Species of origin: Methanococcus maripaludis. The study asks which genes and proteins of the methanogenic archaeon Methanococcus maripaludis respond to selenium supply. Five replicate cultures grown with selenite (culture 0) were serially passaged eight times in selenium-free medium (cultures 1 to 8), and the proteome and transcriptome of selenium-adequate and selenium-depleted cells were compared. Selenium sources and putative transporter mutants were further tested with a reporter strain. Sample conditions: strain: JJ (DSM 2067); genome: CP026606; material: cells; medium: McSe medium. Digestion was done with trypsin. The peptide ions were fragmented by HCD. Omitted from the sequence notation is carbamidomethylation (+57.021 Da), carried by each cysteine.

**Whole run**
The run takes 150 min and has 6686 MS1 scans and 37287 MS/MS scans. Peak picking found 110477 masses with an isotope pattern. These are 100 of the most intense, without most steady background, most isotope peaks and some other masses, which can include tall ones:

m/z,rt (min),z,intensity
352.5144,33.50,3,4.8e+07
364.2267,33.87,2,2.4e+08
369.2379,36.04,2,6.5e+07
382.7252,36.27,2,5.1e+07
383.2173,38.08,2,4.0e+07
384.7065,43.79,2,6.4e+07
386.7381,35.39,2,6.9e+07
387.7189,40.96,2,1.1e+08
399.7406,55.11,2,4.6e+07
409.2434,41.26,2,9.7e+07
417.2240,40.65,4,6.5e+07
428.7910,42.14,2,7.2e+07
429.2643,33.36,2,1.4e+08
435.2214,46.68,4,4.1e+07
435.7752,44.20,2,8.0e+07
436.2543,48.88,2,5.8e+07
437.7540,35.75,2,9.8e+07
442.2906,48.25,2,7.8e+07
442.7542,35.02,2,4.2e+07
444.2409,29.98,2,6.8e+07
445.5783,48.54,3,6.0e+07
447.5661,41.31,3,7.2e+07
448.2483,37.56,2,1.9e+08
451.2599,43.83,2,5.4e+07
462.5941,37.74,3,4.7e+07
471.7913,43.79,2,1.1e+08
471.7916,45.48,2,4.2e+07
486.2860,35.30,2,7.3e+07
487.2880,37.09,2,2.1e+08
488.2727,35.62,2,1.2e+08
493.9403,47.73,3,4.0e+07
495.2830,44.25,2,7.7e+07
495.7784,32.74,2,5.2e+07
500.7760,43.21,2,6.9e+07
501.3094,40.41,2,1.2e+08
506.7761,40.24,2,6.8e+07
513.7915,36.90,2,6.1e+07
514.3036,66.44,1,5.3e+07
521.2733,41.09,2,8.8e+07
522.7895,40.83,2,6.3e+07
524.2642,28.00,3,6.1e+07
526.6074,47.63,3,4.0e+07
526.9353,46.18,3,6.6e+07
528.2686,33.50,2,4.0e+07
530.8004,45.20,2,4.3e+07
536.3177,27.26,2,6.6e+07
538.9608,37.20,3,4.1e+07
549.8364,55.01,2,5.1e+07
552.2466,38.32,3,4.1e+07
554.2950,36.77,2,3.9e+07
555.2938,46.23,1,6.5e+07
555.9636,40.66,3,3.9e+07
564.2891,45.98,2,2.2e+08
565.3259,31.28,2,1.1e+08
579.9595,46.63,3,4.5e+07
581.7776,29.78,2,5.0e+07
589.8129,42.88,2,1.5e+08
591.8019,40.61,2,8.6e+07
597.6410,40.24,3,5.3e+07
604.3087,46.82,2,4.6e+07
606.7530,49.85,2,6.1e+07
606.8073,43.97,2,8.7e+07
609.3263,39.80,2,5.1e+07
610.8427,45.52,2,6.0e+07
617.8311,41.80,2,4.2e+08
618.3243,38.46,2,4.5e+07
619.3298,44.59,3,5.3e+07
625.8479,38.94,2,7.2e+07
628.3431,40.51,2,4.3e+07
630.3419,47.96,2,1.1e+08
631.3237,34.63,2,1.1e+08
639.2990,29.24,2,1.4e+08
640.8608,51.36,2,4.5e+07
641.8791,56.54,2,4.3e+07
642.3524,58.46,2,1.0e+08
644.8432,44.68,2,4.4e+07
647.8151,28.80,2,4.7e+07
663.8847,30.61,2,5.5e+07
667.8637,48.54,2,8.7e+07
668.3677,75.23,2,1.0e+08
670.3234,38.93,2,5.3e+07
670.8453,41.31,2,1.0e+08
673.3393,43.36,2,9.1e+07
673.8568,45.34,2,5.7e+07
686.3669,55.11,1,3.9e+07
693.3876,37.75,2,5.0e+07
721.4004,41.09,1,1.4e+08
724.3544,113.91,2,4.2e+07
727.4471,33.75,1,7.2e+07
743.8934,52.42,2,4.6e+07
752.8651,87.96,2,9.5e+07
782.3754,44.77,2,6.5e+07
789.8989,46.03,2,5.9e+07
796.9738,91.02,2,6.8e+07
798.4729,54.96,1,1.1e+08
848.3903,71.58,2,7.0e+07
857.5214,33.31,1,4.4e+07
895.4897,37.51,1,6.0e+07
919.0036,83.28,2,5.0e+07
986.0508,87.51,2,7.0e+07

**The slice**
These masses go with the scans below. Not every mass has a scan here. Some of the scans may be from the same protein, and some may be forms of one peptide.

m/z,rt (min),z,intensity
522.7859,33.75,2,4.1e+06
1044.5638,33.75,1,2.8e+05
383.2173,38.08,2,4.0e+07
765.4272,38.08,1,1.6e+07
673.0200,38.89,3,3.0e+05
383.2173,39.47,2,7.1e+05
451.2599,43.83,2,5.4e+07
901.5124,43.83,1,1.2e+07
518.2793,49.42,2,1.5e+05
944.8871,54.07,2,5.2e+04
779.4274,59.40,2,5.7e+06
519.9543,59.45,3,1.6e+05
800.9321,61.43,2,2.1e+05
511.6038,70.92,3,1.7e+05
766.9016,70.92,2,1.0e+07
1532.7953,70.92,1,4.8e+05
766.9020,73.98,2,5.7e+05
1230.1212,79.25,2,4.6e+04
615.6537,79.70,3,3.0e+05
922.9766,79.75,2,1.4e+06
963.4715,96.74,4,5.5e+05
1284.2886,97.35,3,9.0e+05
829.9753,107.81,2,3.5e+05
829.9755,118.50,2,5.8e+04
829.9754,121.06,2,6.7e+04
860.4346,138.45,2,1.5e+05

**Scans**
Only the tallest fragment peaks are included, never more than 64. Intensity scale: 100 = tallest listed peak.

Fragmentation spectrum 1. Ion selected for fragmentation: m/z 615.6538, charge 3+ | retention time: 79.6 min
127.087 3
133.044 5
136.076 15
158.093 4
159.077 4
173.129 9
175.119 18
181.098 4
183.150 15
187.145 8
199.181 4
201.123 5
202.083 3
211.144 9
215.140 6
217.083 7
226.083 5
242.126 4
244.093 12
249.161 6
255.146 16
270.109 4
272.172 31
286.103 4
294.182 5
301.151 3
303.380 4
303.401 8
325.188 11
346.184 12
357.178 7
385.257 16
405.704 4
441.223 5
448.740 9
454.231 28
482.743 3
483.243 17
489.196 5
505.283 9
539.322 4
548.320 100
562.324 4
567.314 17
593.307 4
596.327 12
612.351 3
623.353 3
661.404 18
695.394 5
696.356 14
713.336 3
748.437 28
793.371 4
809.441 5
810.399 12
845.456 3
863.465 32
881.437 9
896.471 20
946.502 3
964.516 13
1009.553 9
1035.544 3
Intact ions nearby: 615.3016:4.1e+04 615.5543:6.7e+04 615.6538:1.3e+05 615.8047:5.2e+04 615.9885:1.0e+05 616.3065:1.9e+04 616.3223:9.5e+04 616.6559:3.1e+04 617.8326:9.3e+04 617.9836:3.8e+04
Peak labels:
175.119 → y1 +R
272.172 → y2 +P
385.257 → y3 +I
548.320 → y4 +Y
661.404 → y5 +I
748.437 → y6 +S
863.465 → y7 +D
964.516 → y8 +T
1035.544 → y9 +A
211.144 → b2 +PL
325.188 → b3 +N
454.231 → b4 +E
567.314 → b5 +I
696.356 → b6 +E
810.399 → b7 +N
881.437 → b8 +A
158.093 → y1-NH3
255.146 → y2-NH3
845.456 → y7-H2O
946.502 → y8-H2O
793.371 → b7-NH3
183.150 → a2
539.322 → a5
173.129 → internal SI-CO
201.123 → internal SI
217.083 → internal TD
226.083 → internal NE-H2O
244.093 → internal NE
357.178 → internal LNE
136.076 → immonium Y
Sequence: PLNEIENATDSIYIPR
Probability: 99%

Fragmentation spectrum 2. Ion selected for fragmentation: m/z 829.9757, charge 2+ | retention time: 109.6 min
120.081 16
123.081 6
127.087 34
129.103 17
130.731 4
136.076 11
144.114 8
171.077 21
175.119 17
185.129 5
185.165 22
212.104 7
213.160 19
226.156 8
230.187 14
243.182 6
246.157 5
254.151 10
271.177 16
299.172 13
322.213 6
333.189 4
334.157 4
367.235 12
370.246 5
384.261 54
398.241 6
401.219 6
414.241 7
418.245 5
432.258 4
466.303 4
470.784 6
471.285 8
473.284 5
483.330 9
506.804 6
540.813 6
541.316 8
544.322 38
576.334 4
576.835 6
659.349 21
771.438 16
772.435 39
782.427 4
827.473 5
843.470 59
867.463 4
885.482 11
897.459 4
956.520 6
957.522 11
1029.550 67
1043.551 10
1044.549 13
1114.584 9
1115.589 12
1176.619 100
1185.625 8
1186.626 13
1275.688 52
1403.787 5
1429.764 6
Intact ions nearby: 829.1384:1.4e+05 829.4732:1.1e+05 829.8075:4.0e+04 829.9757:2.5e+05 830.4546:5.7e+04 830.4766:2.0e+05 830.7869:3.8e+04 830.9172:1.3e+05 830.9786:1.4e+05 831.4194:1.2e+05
Peak labels:
175.119 → y1 +R
246.157 → y2 +A
473.284 → y4 +NL
544.322 → y5 +A
659.349 → y6 +D
772.435 → y7 +L
843.470 → y8 +A
1029.550 → y9 +W
1176.619 → y10 +F
1275.688 → y11 +V
213.160 → b2 +IV
384.261 → b3 +K(carb)
483.330 → b4 +V
1429.764 → y12-NH3
367.235 → b3-NH3
466.303 → b4-NH3
185.165 → a2
185.129 → internal AL
243.182 → internal VK(carb)-CO
271.177 → internal VK(carb)
299.172 → internal ANL
334.157 → internal FW
370.246 → internal VK(carb)V
418.245 → internal K(carb)VF
120.081 → immonium F
Sequence: IVK(carb)VFWALDANLAR
Probability: 90%

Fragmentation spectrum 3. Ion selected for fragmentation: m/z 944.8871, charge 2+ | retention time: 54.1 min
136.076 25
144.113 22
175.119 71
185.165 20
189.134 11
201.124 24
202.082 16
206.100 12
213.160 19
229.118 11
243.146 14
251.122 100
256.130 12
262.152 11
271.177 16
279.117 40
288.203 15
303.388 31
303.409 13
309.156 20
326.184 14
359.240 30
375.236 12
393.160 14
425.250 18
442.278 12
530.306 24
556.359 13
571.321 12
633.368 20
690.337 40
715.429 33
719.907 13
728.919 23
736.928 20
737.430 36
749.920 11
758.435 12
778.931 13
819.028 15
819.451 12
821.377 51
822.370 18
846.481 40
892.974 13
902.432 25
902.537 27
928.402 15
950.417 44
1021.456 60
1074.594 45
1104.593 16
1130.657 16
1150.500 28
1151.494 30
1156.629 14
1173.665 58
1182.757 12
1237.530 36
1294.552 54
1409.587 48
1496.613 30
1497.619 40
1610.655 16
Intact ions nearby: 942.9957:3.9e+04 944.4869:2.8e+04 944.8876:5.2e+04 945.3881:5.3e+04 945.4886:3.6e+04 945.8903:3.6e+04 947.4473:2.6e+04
Peak labels:
175.119 → y1 +R
288.203 → y2 +I
359.240 → y3 +A
530.306 → y5 +GN
690.337 → y6 +C
821.377 → y7 +M
950.417 → y8 +E
1021.456 → y9 +A
1150.500 → y10 +E
1237.530 → y11 +S
1294.552 → y12 +G
1409.587 → y13 +D
1496.613 → y14 +S
1610.655 → y15 +N
279.117 → b2 +MF
393.160 → b3 +N
271.177 → y2-NH3
251.122 → a2
202.082 → internal NS
1151.494 → y10 M+1
1497.619 → y14 M+1
Sequence: MFNSDGSEAEMCGNAIR
Probability: 99%

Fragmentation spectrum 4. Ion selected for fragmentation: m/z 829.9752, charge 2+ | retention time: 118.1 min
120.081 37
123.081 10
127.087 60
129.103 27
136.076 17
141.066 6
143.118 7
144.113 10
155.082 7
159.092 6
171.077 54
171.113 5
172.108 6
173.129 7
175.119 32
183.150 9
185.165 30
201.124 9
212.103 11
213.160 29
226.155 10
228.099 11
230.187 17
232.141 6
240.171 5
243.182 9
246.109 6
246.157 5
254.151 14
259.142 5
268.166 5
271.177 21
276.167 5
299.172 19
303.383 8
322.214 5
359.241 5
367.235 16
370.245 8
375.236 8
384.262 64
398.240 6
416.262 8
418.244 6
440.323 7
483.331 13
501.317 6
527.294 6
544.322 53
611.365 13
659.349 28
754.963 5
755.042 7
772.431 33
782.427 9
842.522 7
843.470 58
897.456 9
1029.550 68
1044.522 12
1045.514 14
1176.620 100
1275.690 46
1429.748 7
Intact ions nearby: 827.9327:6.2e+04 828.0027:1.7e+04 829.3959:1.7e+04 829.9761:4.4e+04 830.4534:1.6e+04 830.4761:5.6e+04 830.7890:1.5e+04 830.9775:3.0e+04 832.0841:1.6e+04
The same precursor as scan 2, but 8 min later. The peaks in common include that scan's y2, y5, y6, y7, y8, y9, y10 and y11.
Peak labels:
175.119 → y1 +R
246.157 → y2 +A
359.241 → y3 +L
544.322 → y5 +AN
659.349 → y6 +D
772.431 → y7 +L
843.470 → y8 +A
1029.550 → y9 +W
1176.620 → y10 +F
1275.690 → y11 +V
213.160 → b2 +IV
384.262 → b3 +K(carb)
483.331 → b4 +V
527.294 → y5-NH3
367.235 → b3-NH3
185.165 → a2
243.182 → internal VK(carb)-CO
271.177 → internal VK(carb)
299.172 → internal ANL
370.245 → internal VK(carb)V
418.244 → internal K(carb)VF
120.081 → immonium F
159.092 → immonium W
Sequence: IVK(carb)VFWALDANLAR
Probability: 90%

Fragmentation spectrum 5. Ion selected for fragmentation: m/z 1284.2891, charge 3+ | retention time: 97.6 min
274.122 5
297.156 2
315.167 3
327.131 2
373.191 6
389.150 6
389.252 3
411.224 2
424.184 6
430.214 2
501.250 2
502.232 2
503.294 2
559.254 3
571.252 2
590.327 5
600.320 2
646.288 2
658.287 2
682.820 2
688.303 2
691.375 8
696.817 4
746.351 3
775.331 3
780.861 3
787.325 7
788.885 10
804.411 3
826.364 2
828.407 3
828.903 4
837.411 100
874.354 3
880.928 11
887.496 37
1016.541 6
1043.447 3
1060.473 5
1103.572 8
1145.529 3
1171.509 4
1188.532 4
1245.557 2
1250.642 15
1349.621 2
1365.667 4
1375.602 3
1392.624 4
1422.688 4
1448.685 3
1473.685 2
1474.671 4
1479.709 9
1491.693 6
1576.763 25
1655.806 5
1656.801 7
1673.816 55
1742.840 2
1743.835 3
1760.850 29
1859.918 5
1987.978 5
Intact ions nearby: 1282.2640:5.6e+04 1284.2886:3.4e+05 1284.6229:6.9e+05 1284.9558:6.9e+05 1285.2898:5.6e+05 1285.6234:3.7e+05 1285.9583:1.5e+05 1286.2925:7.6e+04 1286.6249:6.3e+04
Peak labels:
389.252 → y3 +TLR
503.294 → y4 +N
590.327 → y5 +S
691.375 → y6 +T
887.496 → y8 +PV
1016.541 → y9 +E
1103.572 → y10 +S
1250.642 → y11 +F
1365.667 → y12 +D
1422.688 → y13 +G
1479.709 → y14 +G
1576.763 → y15 +P
788.885 → y15^2+
1673.816 → y16 +P
837.411 → y16^2+
1760.850 → y17 +S
880.928 → y17^2+
1859.918 → y18 +V
1987.978 → y20 +GA
389.150 → b3 +VEC
502.232 → b4 +L
559.254 → b5 +G
646.288 → b6 +S
775.331 → b7 +E
1060.473 → b9 +NK(carb)
1188.532 → b10 +Q
1245.557 → b11 +G
1392.624 → b12 +F
696.817 → b12^2+
1491.693 → b13 +V
746.351 → b13^2+
826.364 → b14^2+ +C
1655.806 → y16-H2O
1656.801 → y16-NH3
828.407 → y16-H2O^2+
828.903 → y16-NH3^2+
1742.840 → y17-H2O
1743.835 → y17-NH3
1043.447 → b9-NH3
1171.509 → b10-NH3
1375.602 → b12-NH3
688.303 → b12-NH3^2+
1473.685 → b13-H2O
1474.671 → b13-NH3
274.122 → internal CL
315.167 → internal GAVS
327.131 → internal PGGD
373.191 → internal VCI
424.184 → internal PPGGD
430.214 → internal CIVG
571.252 → internal PPGGDF
Sequence: VECLGSENK(carb)QGFVCIVGAVSPPGGDFSEPVTSNTLR
Probability: 90%

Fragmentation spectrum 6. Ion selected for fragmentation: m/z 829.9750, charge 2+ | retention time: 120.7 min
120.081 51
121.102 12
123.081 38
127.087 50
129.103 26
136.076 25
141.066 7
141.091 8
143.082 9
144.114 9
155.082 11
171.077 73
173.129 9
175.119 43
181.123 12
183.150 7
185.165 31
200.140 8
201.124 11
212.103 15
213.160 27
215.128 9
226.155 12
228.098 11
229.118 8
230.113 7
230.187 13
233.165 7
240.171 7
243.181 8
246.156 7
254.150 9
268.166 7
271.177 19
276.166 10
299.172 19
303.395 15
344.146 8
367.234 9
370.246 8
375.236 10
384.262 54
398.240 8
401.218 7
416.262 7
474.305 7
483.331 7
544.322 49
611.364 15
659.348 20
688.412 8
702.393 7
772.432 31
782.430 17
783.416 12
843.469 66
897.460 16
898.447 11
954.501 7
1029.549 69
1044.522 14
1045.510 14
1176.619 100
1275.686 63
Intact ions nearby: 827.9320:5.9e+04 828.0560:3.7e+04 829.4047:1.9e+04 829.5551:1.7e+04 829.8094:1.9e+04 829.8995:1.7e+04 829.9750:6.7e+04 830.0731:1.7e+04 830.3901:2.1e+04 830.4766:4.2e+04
Same precursor as scan 4, but 3 min later. Recurring here: scan 4's y2, y5, y6, y7, y8, y9, y10 and y11.
Peak labels:
175.119 → y1 +R
246.156 → y2 +A
544.322 → y5 +ANL
659.348 → y6 +D
772.432 → y7 +L
843.469 → y8 +A
1029.549 → y9 +W
1176.619 → y10 +F
1275.686 → y11 +V
213.160 → b2 +IV
384.262 → b3 +K(carb)
483.331 → b4 +V
367.234 → b3-NH3
185.165 → a2
201.124 → internal LD-CO
229.118 → internal LD
243.181 → internal VK(carb)-CO
271.177 → internal VK(carb)
299.172 → internal ANL
370.246 → internal VK(carb)V
120.081 → immonium F
Sequence: IVK(carb)VFWALDANLAR
Probability: 90%

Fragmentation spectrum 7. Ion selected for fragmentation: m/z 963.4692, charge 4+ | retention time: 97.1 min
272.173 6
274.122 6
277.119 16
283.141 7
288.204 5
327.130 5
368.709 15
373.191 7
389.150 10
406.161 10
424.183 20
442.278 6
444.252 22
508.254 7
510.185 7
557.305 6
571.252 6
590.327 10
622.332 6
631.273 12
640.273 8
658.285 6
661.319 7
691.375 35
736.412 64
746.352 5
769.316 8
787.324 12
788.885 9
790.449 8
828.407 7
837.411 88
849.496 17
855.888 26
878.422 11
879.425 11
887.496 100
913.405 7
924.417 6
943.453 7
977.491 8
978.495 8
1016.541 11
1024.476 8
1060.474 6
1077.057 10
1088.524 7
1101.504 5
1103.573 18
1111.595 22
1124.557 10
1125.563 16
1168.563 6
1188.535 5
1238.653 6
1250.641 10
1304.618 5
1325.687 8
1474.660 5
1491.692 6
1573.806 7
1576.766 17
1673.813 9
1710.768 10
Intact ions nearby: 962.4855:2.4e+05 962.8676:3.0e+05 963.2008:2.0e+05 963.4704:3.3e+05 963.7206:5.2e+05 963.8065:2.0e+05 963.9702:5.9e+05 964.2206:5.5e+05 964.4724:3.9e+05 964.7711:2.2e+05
Peak labels:
288.204 → y2 +LR
590.327 → y5 +SNT
691.375 → y6 +T
790.449 → y7 +V
887.496 → y8 +P
444.252 → y8^2+
1016.541 → y9 +E
1103.573 → y10 +S
1250.641 → y11 +F
1576.766 → y15
788.885 → y15^2+
1673.813 → y16 +P
837.411 → y16^2+
389.150 → b3 +VEC
1060.474 → b9
1188.535 → b10 +Q
1491.692 → b13 +GFV
746.352 → b13^2+
828.407 → y16-H2O^2+
1474.660 → b13-NH3
274.122 → internal CL
327.130 → internal PGGD
373.191 → internal VCI
424.183 → internal PPGGD
571.252 → internal PPGGDF
Sequence: VECLGSENK(carb)QGFVCIVGAVSPPGGDFSEPVTSNTLR
Probability: 35%

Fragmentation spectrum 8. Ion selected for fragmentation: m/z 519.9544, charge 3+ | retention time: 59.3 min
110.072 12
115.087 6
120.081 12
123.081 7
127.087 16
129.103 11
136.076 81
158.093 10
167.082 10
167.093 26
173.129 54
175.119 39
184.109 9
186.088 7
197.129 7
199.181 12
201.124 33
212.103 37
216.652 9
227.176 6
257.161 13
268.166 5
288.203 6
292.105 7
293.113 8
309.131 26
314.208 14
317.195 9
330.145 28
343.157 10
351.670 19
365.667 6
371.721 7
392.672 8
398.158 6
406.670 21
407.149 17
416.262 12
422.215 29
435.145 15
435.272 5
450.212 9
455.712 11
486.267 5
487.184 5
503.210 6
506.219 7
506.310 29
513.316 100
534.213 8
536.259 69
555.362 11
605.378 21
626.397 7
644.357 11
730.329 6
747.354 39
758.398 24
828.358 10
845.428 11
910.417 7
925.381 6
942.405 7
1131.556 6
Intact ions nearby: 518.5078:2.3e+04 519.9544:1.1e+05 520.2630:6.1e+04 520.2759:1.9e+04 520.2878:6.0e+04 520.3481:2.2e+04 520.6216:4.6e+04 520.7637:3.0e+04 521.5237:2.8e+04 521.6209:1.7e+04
Peak labels:
175.119 → y1 +R
317.195 → y3 +AA
416.262 → y4 +V
513.316 → y5 +P
257.161 → y5^2+
644.357 → y6 +M
758.398 → y7 +N
845.428 → y8 +S
1131.556 → y11 +ANT
486.267 → y14^3+ +VLI
201.124 → b2 +TV
314.208 → b3 +L
158.093 → y1-NH3
173.129 → a2
268.166 → internal PVA
Sequence: TVLIANTSNMPVAAR
Probability: 99%

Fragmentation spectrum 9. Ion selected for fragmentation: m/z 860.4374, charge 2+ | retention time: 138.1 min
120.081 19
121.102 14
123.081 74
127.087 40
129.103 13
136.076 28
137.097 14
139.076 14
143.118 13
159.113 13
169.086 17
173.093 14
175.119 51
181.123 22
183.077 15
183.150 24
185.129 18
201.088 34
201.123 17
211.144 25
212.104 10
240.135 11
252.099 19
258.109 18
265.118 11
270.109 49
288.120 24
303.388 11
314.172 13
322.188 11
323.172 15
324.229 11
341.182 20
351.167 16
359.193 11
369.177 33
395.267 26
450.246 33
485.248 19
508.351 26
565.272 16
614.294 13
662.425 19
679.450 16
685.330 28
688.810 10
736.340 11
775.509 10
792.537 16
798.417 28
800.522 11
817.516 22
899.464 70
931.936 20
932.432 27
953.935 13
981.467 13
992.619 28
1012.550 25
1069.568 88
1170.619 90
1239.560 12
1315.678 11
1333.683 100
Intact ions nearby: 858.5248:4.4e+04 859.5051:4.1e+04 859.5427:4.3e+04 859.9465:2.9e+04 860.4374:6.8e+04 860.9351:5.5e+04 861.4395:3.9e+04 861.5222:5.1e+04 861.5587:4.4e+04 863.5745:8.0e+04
Peak labels:
175.119 → y1 +R
322.188 → y2 +F
485.248 → y3 +Y
614.294 → y4 +E
685.330 → y5 +A
798.417 → y6 +I
899.464 → y7 +T
1012.550 → y8 +I
1069.568 → y9 +G
1170.619 → y10 +T
1333.683 → y11 +Y
201.088 → b2 +EA
288.120 → b3 +S
1315.678 → y11-H2O
183.077 → b2-H2O
270.109 → b3-H2O
369.177 → b4-H2O
173.093 → a2
185.129 → internal IA
265.118 → internal YT
314.172 → internal IAE
120.081 → immonium F
136.076 → immonium Y
Sequence: EASVYTGITIAEYFR
Probability: 99%

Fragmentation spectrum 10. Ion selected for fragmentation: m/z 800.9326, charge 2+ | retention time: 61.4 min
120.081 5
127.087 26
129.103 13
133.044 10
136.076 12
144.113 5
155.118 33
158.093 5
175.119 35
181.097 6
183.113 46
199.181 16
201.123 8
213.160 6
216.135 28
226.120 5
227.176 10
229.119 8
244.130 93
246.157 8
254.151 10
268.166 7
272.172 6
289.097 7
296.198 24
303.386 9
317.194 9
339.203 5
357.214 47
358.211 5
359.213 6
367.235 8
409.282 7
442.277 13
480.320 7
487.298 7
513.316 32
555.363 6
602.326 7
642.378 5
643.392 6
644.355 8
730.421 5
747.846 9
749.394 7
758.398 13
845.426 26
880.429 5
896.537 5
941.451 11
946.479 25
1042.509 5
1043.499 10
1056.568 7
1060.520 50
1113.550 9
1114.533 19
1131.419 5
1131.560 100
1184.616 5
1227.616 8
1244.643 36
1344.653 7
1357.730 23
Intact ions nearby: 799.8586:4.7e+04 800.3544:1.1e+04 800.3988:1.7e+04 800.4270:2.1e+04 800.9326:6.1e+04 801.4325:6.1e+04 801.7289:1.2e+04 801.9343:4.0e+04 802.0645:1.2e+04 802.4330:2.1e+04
Compared with scan 8, this peptide measures about 43.01 Da heavier. The peaks in common include scan 8's y1, y3, y5, y6, y7, y8 and y11. Moved by the same mass: that scan's b2 to 244.130, b3 to 357.214.
Peak labels:
175.119 → y1 +R
246.157 → y2 +A
317.194 → y3 +A
513.316 → y5 +PV
644.355 → y6 +M
758.398 → y7 +N
845.426 → y8 +S
946.479 → y9 +T
1060.520 → y10 +N
1131.560 → y11 +A
1244.643 → y12 +I
1357.730 → y13 +L
244.130 → b2 +(carb)-TV
357.214 → b3 +L
158.093 → y1-NH3
1042.509 → y10-H2O
1043.499 → y10-NH3
1113.550 → y11-H2O
1114.533 → y11-NH3
1227.616 → y12-NH3
226.120 → b2-H2O
339.203 → b3-H2O
216.135 → a2
199.181 → internal LI-CO
213.160 → internal VL
227.176 → internal LI
268.166 → internal PVA
Sequence: (carb)-TVLIANTSNMPVAAR
Probability: 75%

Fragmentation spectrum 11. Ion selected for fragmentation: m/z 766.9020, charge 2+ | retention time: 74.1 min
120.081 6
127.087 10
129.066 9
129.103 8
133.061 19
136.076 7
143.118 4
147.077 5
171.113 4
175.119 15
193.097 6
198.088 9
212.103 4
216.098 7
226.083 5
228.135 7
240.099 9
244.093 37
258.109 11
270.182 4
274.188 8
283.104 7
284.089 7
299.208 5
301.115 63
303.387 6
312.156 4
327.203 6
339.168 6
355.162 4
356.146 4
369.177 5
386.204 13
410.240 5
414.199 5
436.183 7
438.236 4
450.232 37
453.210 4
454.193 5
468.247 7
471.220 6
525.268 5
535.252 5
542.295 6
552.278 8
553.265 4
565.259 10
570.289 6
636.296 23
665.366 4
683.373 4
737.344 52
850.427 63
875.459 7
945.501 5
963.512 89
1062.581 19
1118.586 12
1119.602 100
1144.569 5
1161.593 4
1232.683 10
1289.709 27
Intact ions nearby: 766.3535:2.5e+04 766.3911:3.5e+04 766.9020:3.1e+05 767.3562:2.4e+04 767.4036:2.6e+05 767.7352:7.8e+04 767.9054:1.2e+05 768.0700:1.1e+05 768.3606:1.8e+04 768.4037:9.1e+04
Peak labels:
175.119 → y1 +R
450.232 → y4 +STS
565.259 → y5 +D
636.296 → y6 +A
737.344 → y7 +T
369.177 → y7^2+
850.427 → y8 +L
963.512 → y9 +L
1062.581 → y10 +V
1119.602 → y11 +G
1232.683 → y12 +L
1289.709 → y13 +G
244.093 → b2 +DQ
301.115 → b3 +G
414.199 → b4 +L
471.220 → b5 +G
570.289 → b6 +V
683.373 → b7 +L
945.501 → y9-H2O
226.083 → b2-H2O
283.104 → b3-H2O
284.089 → b3-NH3
453.210 → b5-H2O
454.193 → b5-NH3
552.278 → b6-H2O
553.265 → b6-NH3
665.366 → b7-H2O
216.098 → a2
386.204 → a4
542.295 → a6
143.118 → internal GL-CO
171.113 → internal GL
228.135 → internal GLG
270.182 → internal LGV
327.203 → internal GLGV
Sequence: DQGLGVLLTADSTSR
Probability: 99%

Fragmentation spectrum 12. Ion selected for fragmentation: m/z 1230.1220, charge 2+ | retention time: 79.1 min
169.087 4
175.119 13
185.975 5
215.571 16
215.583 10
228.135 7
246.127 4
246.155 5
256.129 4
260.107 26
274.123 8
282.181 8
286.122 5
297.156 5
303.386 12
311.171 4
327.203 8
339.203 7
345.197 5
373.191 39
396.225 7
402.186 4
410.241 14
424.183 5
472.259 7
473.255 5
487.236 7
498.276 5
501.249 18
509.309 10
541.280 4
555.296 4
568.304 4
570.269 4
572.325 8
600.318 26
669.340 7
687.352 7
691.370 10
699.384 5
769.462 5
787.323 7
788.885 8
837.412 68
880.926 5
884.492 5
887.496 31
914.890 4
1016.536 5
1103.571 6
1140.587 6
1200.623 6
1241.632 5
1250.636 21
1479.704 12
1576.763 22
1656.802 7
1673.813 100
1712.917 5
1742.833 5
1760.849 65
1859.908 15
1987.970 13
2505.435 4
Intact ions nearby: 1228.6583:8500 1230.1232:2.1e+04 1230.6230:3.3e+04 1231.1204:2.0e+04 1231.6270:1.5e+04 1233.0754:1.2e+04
Relative to scan 5, the neutral mass is about 1391.62 Da lighter. The peaks in common include scan 5's y15, y15^2+, y16, y16^2+, y17, y17^2+, y18 and y20.
Peak labels:
175.119 → y1 +R
691.370 → y6
887.496 → y8 +PV
1016.536 → y9 +E
1103.571 → y10 +S
1250.636 → y11 +F
1479.704 → y14 +GGD
1576.763 → y15 +P
788.885 → y15^2+
1673.813 → y16 +P
837.412 → y16^2+
1760.849 → y17 +S
880.926 → y17^2+
1859.908 → y18 +V
1987.970 → y20 +GA
260.107 → b2 +VC
373.191 → b3 +I
472.259 → b4 +V
600.318 → b6 +GA
699.384 → b7 +V
1656.802 → y16-NH3
1742.833 → y17-H2O
345.197 → a3
572.325 → a6
228.135 → internal VGA
246.127 → internal CI-CO
274.123 → internal CI
327.203 → internal VGAV
424.183 → internal PPGGD
Sequence: VCIVGAVSPPGGDFSEPVTSNTLR
Probability: 99%

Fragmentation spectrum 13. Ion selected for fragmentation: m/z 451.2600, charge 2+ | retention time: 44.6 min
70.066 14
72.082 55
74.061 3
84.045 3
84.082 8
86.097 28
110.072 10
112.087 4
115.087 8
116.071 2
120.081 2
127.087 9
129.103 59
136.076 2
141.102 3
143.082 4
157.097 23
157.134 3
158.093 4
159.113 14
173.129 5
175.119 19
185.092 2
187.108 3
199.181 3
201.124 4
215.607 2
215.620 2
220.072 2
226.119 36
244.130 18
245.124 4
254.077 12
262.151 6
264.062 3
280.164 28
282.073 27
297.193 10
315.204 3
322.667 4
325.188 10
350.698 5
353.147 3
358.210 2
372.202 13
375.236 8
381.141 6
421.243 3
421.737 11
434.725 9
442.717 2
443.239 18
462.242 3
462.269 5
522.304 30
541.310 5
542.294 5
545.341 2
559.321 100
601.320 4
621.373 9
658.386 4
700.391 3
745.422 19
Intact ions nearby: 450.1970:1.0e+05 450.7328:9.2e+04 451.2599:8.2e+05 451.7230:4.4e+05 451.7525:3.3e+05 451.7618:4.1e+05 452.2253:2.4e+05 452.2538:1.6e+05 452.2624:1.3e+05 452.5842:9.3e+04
Peak labels:
175.119 → y1 +R
262.151 → y2 +S
375.236 → y3 +I
462.269 → y4 +S
559.321 → y5 +P
280.164 → y5^2+
658.386 → y6 +V
745.422 → y7 +S
157.097 → b2 +GV
244.130 → b3 +S
158.093 → y1-NH3
245.124 → y2-NH3
358.210 → y3-NH3
541.310 → y5-H2O
542.294 → y5-NH3
226.119 → b3-H2O
325.188 → b4-H2O
129.103 → a2
159.113 → internal VS-CO
173.129 → internal SI-CO
185.092 → internal PS
187.108 → internal VS
201.124 → internal SI
70.066 → immonium P
72.082 → immonium V
86.097 → immonium L/I
112.087 → immonium R-NH3
Sequence: GVSVPSISR
Probability: 99%

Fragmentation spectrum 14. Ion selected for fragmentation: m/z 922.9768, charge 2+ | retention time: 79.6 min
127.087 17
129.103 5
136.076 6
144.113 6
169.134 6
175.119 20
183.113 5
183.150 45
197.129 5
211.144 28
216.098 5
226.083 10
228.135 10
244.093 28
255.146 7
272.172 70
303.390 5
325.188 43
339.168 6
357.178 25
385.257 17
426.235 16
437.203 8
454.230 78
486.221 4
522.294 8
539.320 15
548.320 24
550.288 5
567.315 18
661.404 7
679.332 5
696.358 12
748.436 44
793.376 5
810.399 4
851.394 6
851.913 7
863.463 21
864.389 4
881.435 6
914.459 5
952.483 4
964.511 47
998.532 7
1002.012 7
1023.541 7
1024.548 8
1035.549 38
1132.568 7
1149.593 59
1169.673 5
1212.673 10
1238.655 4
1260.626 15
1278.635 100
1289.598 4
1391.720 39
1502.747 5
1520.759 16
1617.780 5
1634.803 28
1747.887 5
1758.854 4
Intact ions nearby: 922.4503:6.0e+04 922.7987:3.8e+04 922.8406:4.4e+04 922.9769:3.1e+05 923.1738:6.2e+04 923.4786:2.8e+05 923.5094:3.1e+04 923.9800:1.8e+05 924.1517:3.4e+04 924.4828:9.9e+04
The same neutral mass as scan 1, in a different charge state and at about the same time. Shared peaks include that scan's y2, y3, y4, y5, y6, y7, y8 and y9.
Peak labels:
175.119 → y1 +R
272.172 → y2 +P
385.257 → y3 +I
548.320 → y4 +Y
661.404 → y5 +I
748.436 → y6 +S
863.463 → y7 +D
964.511 → y8 +T
1035.549 → y9 +A
1149.593 → y10 +N
1278.635 → y11 +E
1391.720 → y12 +I
1520.759 → y13 +E
1634.803 → y14 +N
1747.887 → y15 +L
211.144 → b2 +PL
325.188 → b3 +N
454.230 → b4 +E
567.315 → b5 +I
696.358 → b6 +E
810.399 → b7 +N
881.435 → b8 +A
255.146 → y2-NH3
1132.568 → y10-NH3
1260.626 → y11-H2O
1502.747 → y13-H2O
1617.780 → y14-NH3
437.203 → b4-NH3
550.288 → b5-NH3
679.332 → b6-NH3
793.376 → b7-NH3
183.150 → a2
426.235 → a4
539.320 → a5
914.459 → precursor-NH3^2+
216.098 → internal NE-CO
226.083 → internal NE-H2O
228.135 → internal LN
244.093 → internal NE
339.168 → internal LNE-H2O
357.178 → internal LNE
486.221 → internal NEIE
136.076 → immonium Y
Sequence: PLNEIENATDSIYIPR
Probability: 99%

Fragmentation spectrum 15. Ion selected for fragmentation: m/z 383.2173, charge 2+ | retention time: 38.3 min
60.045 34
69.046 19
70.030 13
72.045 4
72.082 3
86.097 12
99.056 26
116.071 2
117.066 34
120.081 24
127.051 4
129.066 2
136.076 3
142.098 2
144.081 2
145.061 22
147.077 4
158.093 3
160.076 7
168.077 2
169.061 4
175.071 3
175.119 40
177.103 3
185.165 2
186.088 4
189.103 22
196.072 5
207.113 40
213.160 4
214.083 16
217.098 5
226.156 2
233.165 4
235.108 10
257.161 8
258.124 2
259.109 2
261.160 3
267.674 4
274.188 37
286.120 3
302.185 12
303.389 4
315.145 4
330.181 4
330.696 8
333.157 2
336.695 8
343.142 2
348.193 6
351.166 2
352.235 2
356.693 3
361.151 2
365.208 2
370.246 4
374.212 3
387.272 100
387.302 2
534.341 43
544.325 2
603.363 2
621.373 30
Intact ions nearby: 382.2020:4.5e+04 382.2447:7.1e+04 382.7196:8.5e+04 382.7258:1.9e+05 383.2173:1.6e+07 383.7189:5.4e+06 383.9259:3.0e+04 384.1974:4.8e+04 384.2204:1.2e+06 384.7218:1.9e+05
Peak labels:
175.119 → y1 +R
274.188 → y2 +V
387.272 → y3 +L
534.341 → y4 +F
267.674 → y4^2+
621.373 → y5 +S
145.061 → b2 +GS
158.093 → y1-NH3
257.161 → y2-NH3
370.246 → y3-NH3
603.363 → y5-H2O
302.185 → y5-H2O^2+
127.051 → b2-H2O
214.083 → b3-H2O
361.151 → b4-H2O
117.066 → a2
374.212 → precursor-H2O^2+
147.077 → internal SS-CO
175.071 → internal SS
185.165 → internal LV-CO
207.113 → internal SF-CO
213.160 → internal LV
217.098 → internal SF-H2O
233.165 → internal FL-CO
235.108 → internal SF
261.160 → internal FL
330.181 → internal SFL-H2O
348.193 → internal SFL
60.045 → immonium S
72.082 → immonium V
86.097 → immonium L/I
120.081 → immonium F
Sequence: GSSFLVR
Probability: 99%

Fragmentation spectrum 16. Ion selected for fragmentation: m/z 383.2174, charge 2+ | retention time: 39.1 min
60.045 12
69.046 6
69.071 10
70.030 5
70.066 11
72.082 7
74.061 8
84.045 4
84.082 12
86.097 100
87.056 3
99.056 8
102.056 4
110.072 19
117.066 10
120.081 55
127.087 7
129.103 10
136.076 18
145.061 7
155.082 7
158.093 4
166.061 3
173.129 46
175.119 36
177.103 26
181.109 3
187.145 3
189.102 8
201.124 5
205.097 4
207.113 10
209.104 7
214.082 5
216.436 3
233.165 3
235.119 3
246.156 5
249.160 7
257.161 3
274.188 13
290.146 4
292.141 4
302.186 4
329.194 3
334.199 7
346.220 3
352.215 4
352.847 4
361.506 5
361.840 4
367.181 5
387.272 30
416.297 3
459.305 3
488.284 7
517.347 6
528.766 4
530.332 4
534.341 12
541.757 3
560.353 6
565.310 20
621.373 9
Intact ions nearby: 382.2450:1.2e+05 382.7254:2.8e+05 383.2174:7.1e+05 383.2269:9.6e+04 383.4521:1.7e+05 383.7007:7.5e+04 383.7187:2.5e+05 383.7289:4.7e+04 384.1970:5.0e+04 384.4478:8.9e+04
Same precursor as scan 15. Shared peaks include that scan's b2, y1, y2, y3, y4 and y5.
Peak labels:
175.119 → y1 +R
274.188 → y2 +V
387.272 → y3 +L
534.341 → y4 +F
621.373 → y5 +S
145.061 → b2 +GS
158.093 → y1-NH3
257.161 → y2-NH3
302.186 → y5-H2O^2+
214.082 → b3-H2O
117.066 → a2
60.045 → immonium S
72.082 → immonium V
86.097 → immonium L/I
120.081 → immonium F
Sequence: GSSFLVR
Probability: 98%

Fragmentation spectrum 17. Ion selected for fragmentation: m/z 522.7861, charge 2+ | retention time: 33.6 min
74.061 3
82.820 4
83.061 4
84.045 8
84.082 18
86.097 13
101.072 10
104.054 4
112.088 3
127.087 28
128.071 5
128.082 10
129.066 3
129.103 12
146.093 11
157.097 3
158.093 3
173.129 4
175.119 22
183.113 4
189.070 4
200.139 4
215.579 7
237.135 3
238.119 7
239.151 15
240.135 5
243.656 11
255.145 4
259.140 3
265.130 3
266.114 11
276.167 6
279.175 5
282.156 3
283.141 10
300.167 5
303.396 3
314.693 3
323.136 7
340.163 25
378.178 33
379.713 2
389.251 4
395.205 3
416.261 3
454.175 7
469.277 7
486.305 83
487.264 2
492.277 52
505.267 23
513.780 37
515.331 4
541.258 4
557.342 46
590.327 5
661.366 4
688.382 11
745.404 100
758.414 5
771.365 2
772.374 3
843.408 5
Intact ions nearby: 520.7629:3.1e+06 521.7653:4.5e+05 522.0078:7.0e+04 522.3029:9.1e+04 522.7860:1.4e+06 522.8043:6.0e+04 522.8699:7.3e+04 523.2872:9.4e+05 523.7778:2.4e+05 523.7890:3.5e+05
Peak labels:
175.119 → y1 +R
276.167 → y2 +T
389.251 → y3 +L
486.305 → y4 +P
243.656 → y4^2+
557.342 → y5 +A
279.175 → y5^2+
688.382 → y6 +M
745.404 → y7 +G
300.167 → b2 +QK(carb)
158.093 → y1-NH3
259.140 → y2-NH3
469.277 → y4-NH3
282.156 → b2-H2O
283.141 → b2-NH3
340.163 → b3-NH3
541.258 → b5-H2O
101.072 → a1
513.780 → precursor-H2O^2+
189.070 → internal GM
74.061 → immonium T
84.045 → immonium Q-NH3
86.097 → immonium L/I
104.054 → immonium M
112.088 → immonium R-NH3
Sequence: QK(carb)GMAPLTR
Probability: 90%

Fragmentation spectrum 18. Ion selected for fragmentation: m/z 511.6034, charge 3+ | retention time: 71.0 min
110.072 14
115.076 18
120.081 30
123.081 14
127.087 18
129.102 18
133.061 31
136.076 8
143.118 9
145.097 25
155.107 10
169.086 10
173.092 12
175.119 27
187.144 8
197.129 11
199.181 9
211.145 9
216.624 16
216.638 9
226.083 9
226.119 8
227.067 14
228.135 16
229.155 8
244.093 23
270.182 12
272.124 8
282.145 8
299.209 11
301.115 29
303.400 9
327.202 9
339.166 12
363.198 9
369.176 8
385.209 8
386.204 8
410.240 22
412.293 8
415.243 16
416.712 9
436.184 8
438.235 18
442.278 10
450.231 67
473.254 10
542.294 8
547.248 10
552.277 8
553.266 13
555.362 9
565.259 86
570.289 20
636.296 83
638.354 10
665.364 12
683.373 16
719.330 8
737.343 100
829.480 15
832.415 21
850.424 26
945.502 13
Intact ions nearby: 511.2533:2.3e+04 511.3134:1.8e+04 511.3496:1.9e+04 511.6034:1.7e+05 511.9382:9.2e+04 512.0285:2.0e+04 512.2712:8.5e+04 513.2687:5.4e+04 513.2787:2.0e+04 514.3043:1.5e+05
The same neutral mass as scan 11, at another charge, but 3 min earlier. Shared peaks include scan 11's b7, y1, y4, y5, y6, y7, y7^2+ and y8.
Peak labels:
175.119 → y1 +R
363.198 → y3 +TS
450.231 → y4 +S
565.259 → y5 +D
636.296 → y6 +A
737.343 → y7 +T
369.176 → y7^2+
850.424 → y8 +L
244.093 → b2 +DQ
301.115 → b3 +G
570.289 → b6 +LGV
683.373 → b7 +L
547.248 → y5-H2O
719.330 → y7-H2O
832.415 → y8-H2O
416.712 → y8-H2O^2+
945.502 → y9-H2O
473.254 → y9-H2O^2+
226.083 → b2-H2O
227.067 → b2-NH3
552.277 → b6-H2O
553.266 → b6-NH3
665.364 → b7-H2O
542.294 → a6
145.097 → internal TA-CO
173.092 → internal TA
228.135 → internal GLG
270.182 → internal LGV
327.202 → internal GLGV
Sequence: DQGLGVLLTADSTSR
Probability: 99%

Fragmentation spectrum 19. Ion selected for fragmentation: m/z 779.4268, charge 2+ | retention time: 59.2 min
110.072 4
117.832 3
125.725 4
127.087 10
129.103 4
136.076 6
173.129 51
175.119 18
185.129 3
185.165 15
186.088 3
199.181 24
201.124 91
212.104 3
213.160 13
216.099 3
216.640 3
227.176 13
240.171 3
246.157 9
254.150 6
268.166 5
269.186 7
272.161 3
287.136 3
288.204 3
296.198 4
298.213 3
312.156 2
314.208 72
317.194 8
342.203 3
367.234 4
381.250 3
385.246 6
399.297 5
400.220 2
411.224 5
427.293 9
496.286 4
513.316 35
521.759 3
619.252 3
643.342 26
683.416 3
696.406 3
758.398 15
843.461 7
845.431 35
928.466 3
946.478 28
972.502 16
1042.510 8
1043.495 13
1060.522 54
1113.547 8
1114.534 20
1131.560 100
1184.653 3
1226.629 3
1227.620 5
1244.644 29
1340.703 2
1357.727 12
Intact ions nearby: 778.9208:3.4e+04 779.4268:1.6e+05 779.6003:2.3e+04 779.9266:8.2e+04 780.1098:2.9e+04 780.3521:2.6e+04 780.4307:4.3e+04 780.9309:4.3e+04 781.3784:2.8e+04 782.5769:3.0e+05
Same neutral mass as scan 8, at another charge and at about the same time. Shared peaks include that scan's b2, b3, y1, y3, y5, y7, y8 and y11.
Peak labels:
175.119 → y1 +R
246.157 → y2 +A
317.194 → y3 +A
513.316 → y5 +PV
758.398 → y7 +NM
845.431 → y8 +S
946.478 → y9 +T
1060.522 → y10 +N
1131.560 → y11 +A
1244.644 → y12 +I
1357.727 → y13 +L
201.124 → b2 +TV
314.208 → b3 +L
427.293 → b4 +I
496.286 → y5-NH3
928.466 → y9-H2O
1042.510 → y10-H2O
1043.495 → y10-NH3
521.759 → y10-H2O^2+
1113.547 → y11-H2O
1114.534 → y11-NH3
1226.629 → y12-H2O
1227.620 → y12-NH3
1340.703 → y13-NH3
296.198 → b3-H2O
173.129 → a2
399.297 → a4
185.129 → internal IA
185.165 → internal VL-CO
186.088 → internal AN
199.181 → internal LI-CO
213.160 → internal VL
216.099 → internal NT
227.176 → internal LI
268.166 → internal PVA
287.136 → internal ANT
298.213 → internal LIA
400.220 → internal IANT
Sequence: TVLIANTSNMPVAAR
Probability: 99%

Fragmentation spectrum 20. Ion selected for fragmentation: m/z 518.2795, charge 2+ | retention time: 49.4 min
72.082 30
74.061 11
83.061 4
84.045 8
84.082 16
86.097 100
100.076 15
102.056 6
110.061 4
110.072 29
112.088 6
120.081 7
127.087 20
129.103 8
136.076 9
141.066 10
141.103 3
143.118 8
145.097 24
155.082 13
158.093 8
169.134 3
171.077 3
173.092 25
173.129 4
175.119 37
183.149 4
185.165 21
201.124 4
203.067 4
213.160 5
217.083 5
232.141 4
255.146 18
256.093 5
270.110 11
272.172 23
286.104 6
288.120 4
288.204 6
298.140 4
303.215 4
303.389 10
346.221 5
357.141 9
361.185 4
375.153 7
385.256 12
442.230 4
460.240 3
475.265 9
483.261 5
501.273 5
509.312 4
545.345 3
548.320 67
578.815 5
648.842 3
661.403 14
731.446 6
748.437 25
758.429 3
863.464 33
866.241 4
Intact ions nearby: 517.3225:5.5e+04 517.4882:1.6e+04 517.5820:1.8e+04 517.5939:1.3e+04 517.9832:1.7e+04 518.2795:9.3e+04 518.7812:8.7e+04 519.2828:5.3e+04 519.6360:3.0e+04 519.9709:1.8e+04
Relative to scan 14, the neutral mass is about 809.39 Da lighter. Shared peaks include that scan's y1, y2, y3, y4, y5, y6 and y7.
Peak labels:
175.119 → y1 +R
272.172 → y2 +P
385.256 → y3 +I
548.320 → y4 +Y
661.403 → y5 +I
748.437 → y6 +S
863.464 → y7 +D
173.092 → b2 +AT
288.120 → b3 +D
375.153 → b4 +S
158.093 → y1-NH3
255.146 → y2-NH3
155.082 → b2-H2O
270.110 → b3-H2O
357.141 → b4-H2O
145.097 → a2
173.129 → internal SI-CO
201.124 → internal SI
203.067 → internal DS
217.083 → internal TD
74.061 → immonium T
86.097 → immonium L/I
112.088 → immonium R-NH3
136.076 → immonium Y
Sequence: ATDSIYIPR
Probability: 99%

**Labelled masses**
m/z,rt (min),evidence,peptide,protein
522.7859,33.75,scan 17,QK(carb)GMAPLTR,rpl21e
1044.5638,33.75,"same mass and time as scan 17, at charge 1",QK(carb)GMAPLTR,rpl21e
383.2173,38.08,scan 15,GSSFLVR,rpl21e
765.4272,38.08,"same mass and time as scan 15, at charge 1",GSSFLVR,rpl21e
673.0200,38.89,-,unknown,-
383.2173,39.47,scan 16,GSSFLVR,rpl21e
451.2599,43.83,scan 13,GVSVPSISR,atpA
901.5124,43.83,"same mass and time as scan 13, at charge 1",GVSVPSISR,atpA
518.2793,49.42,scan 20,ATDSIYIPR,atpA
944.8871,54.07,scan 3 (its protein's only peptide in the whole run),MFNSDGSEAEMCGNAIR,dapF (rests on one peptide)
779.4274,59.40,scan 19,TVLIANTSNMPVAAR,atpA
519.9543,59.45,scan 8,TVLIANTSNMPVAAR,atpA
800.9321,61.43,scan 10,(carb)-TVLIANTSNMPVAAR (uncertain),"atpA, if the peptide is right"
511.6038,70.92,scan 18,DQGLGVLLTADSTSR,atpA
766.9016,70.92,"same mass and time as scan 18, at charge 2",DQGLGVLLTADSTSR,atpA
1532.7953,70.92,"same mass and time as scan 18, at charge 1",DQGLGVLLTADSTSR,atpA
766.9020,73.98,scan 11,DQGLGVLLTADSTSR,atpA
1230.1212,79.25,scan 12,VCIVGAVSPPGGDFSEPVTSNTLR,atpA
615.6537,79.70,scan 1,PLNEIENATDSIYIPR,atpA
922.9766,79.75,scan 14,PLNEIENATDSIYIPR,atpA
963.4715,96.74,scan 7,VECLGSENK(carb)QGFVCIVGAVSPPGGDFSEPVTSNTLR (only a guess),"atpA, if the peptide is right"
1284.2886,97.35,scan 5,VECLGSENK(carb)QGFVCIVGAVSPPGGDFSEPVTSNTLR,atpA
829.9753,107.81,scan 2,IVK(carb)VFWALDANLAR,atpA
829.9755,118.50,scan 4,IVK(carb)VFWALDANLAR,atpA
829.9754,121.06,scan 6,IVK(carb)VFWALDANLAR,atpA
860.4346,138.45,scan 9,EASVYTGITIAEYFR,atpA

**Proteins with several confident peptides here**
- Scans 1, 2, 4, 5, 6, 8, 9, 11, 12, 13, 14, 18, 19 and 20: 9 peptides of A-type ATP synthase subunit A (atpA, Q6LYE7). These scans cover residues 90-114, 289-333 and 372-421 of its 586 residues. Scans 7 and 10 may belong here too.
- Scans 15, 16 and 17: 2 peptides of Large ribosomal subunit protein eL21 (rpl21e, Q6M125). These scans cover residues 21-29 and 69-75 of its 97 residues.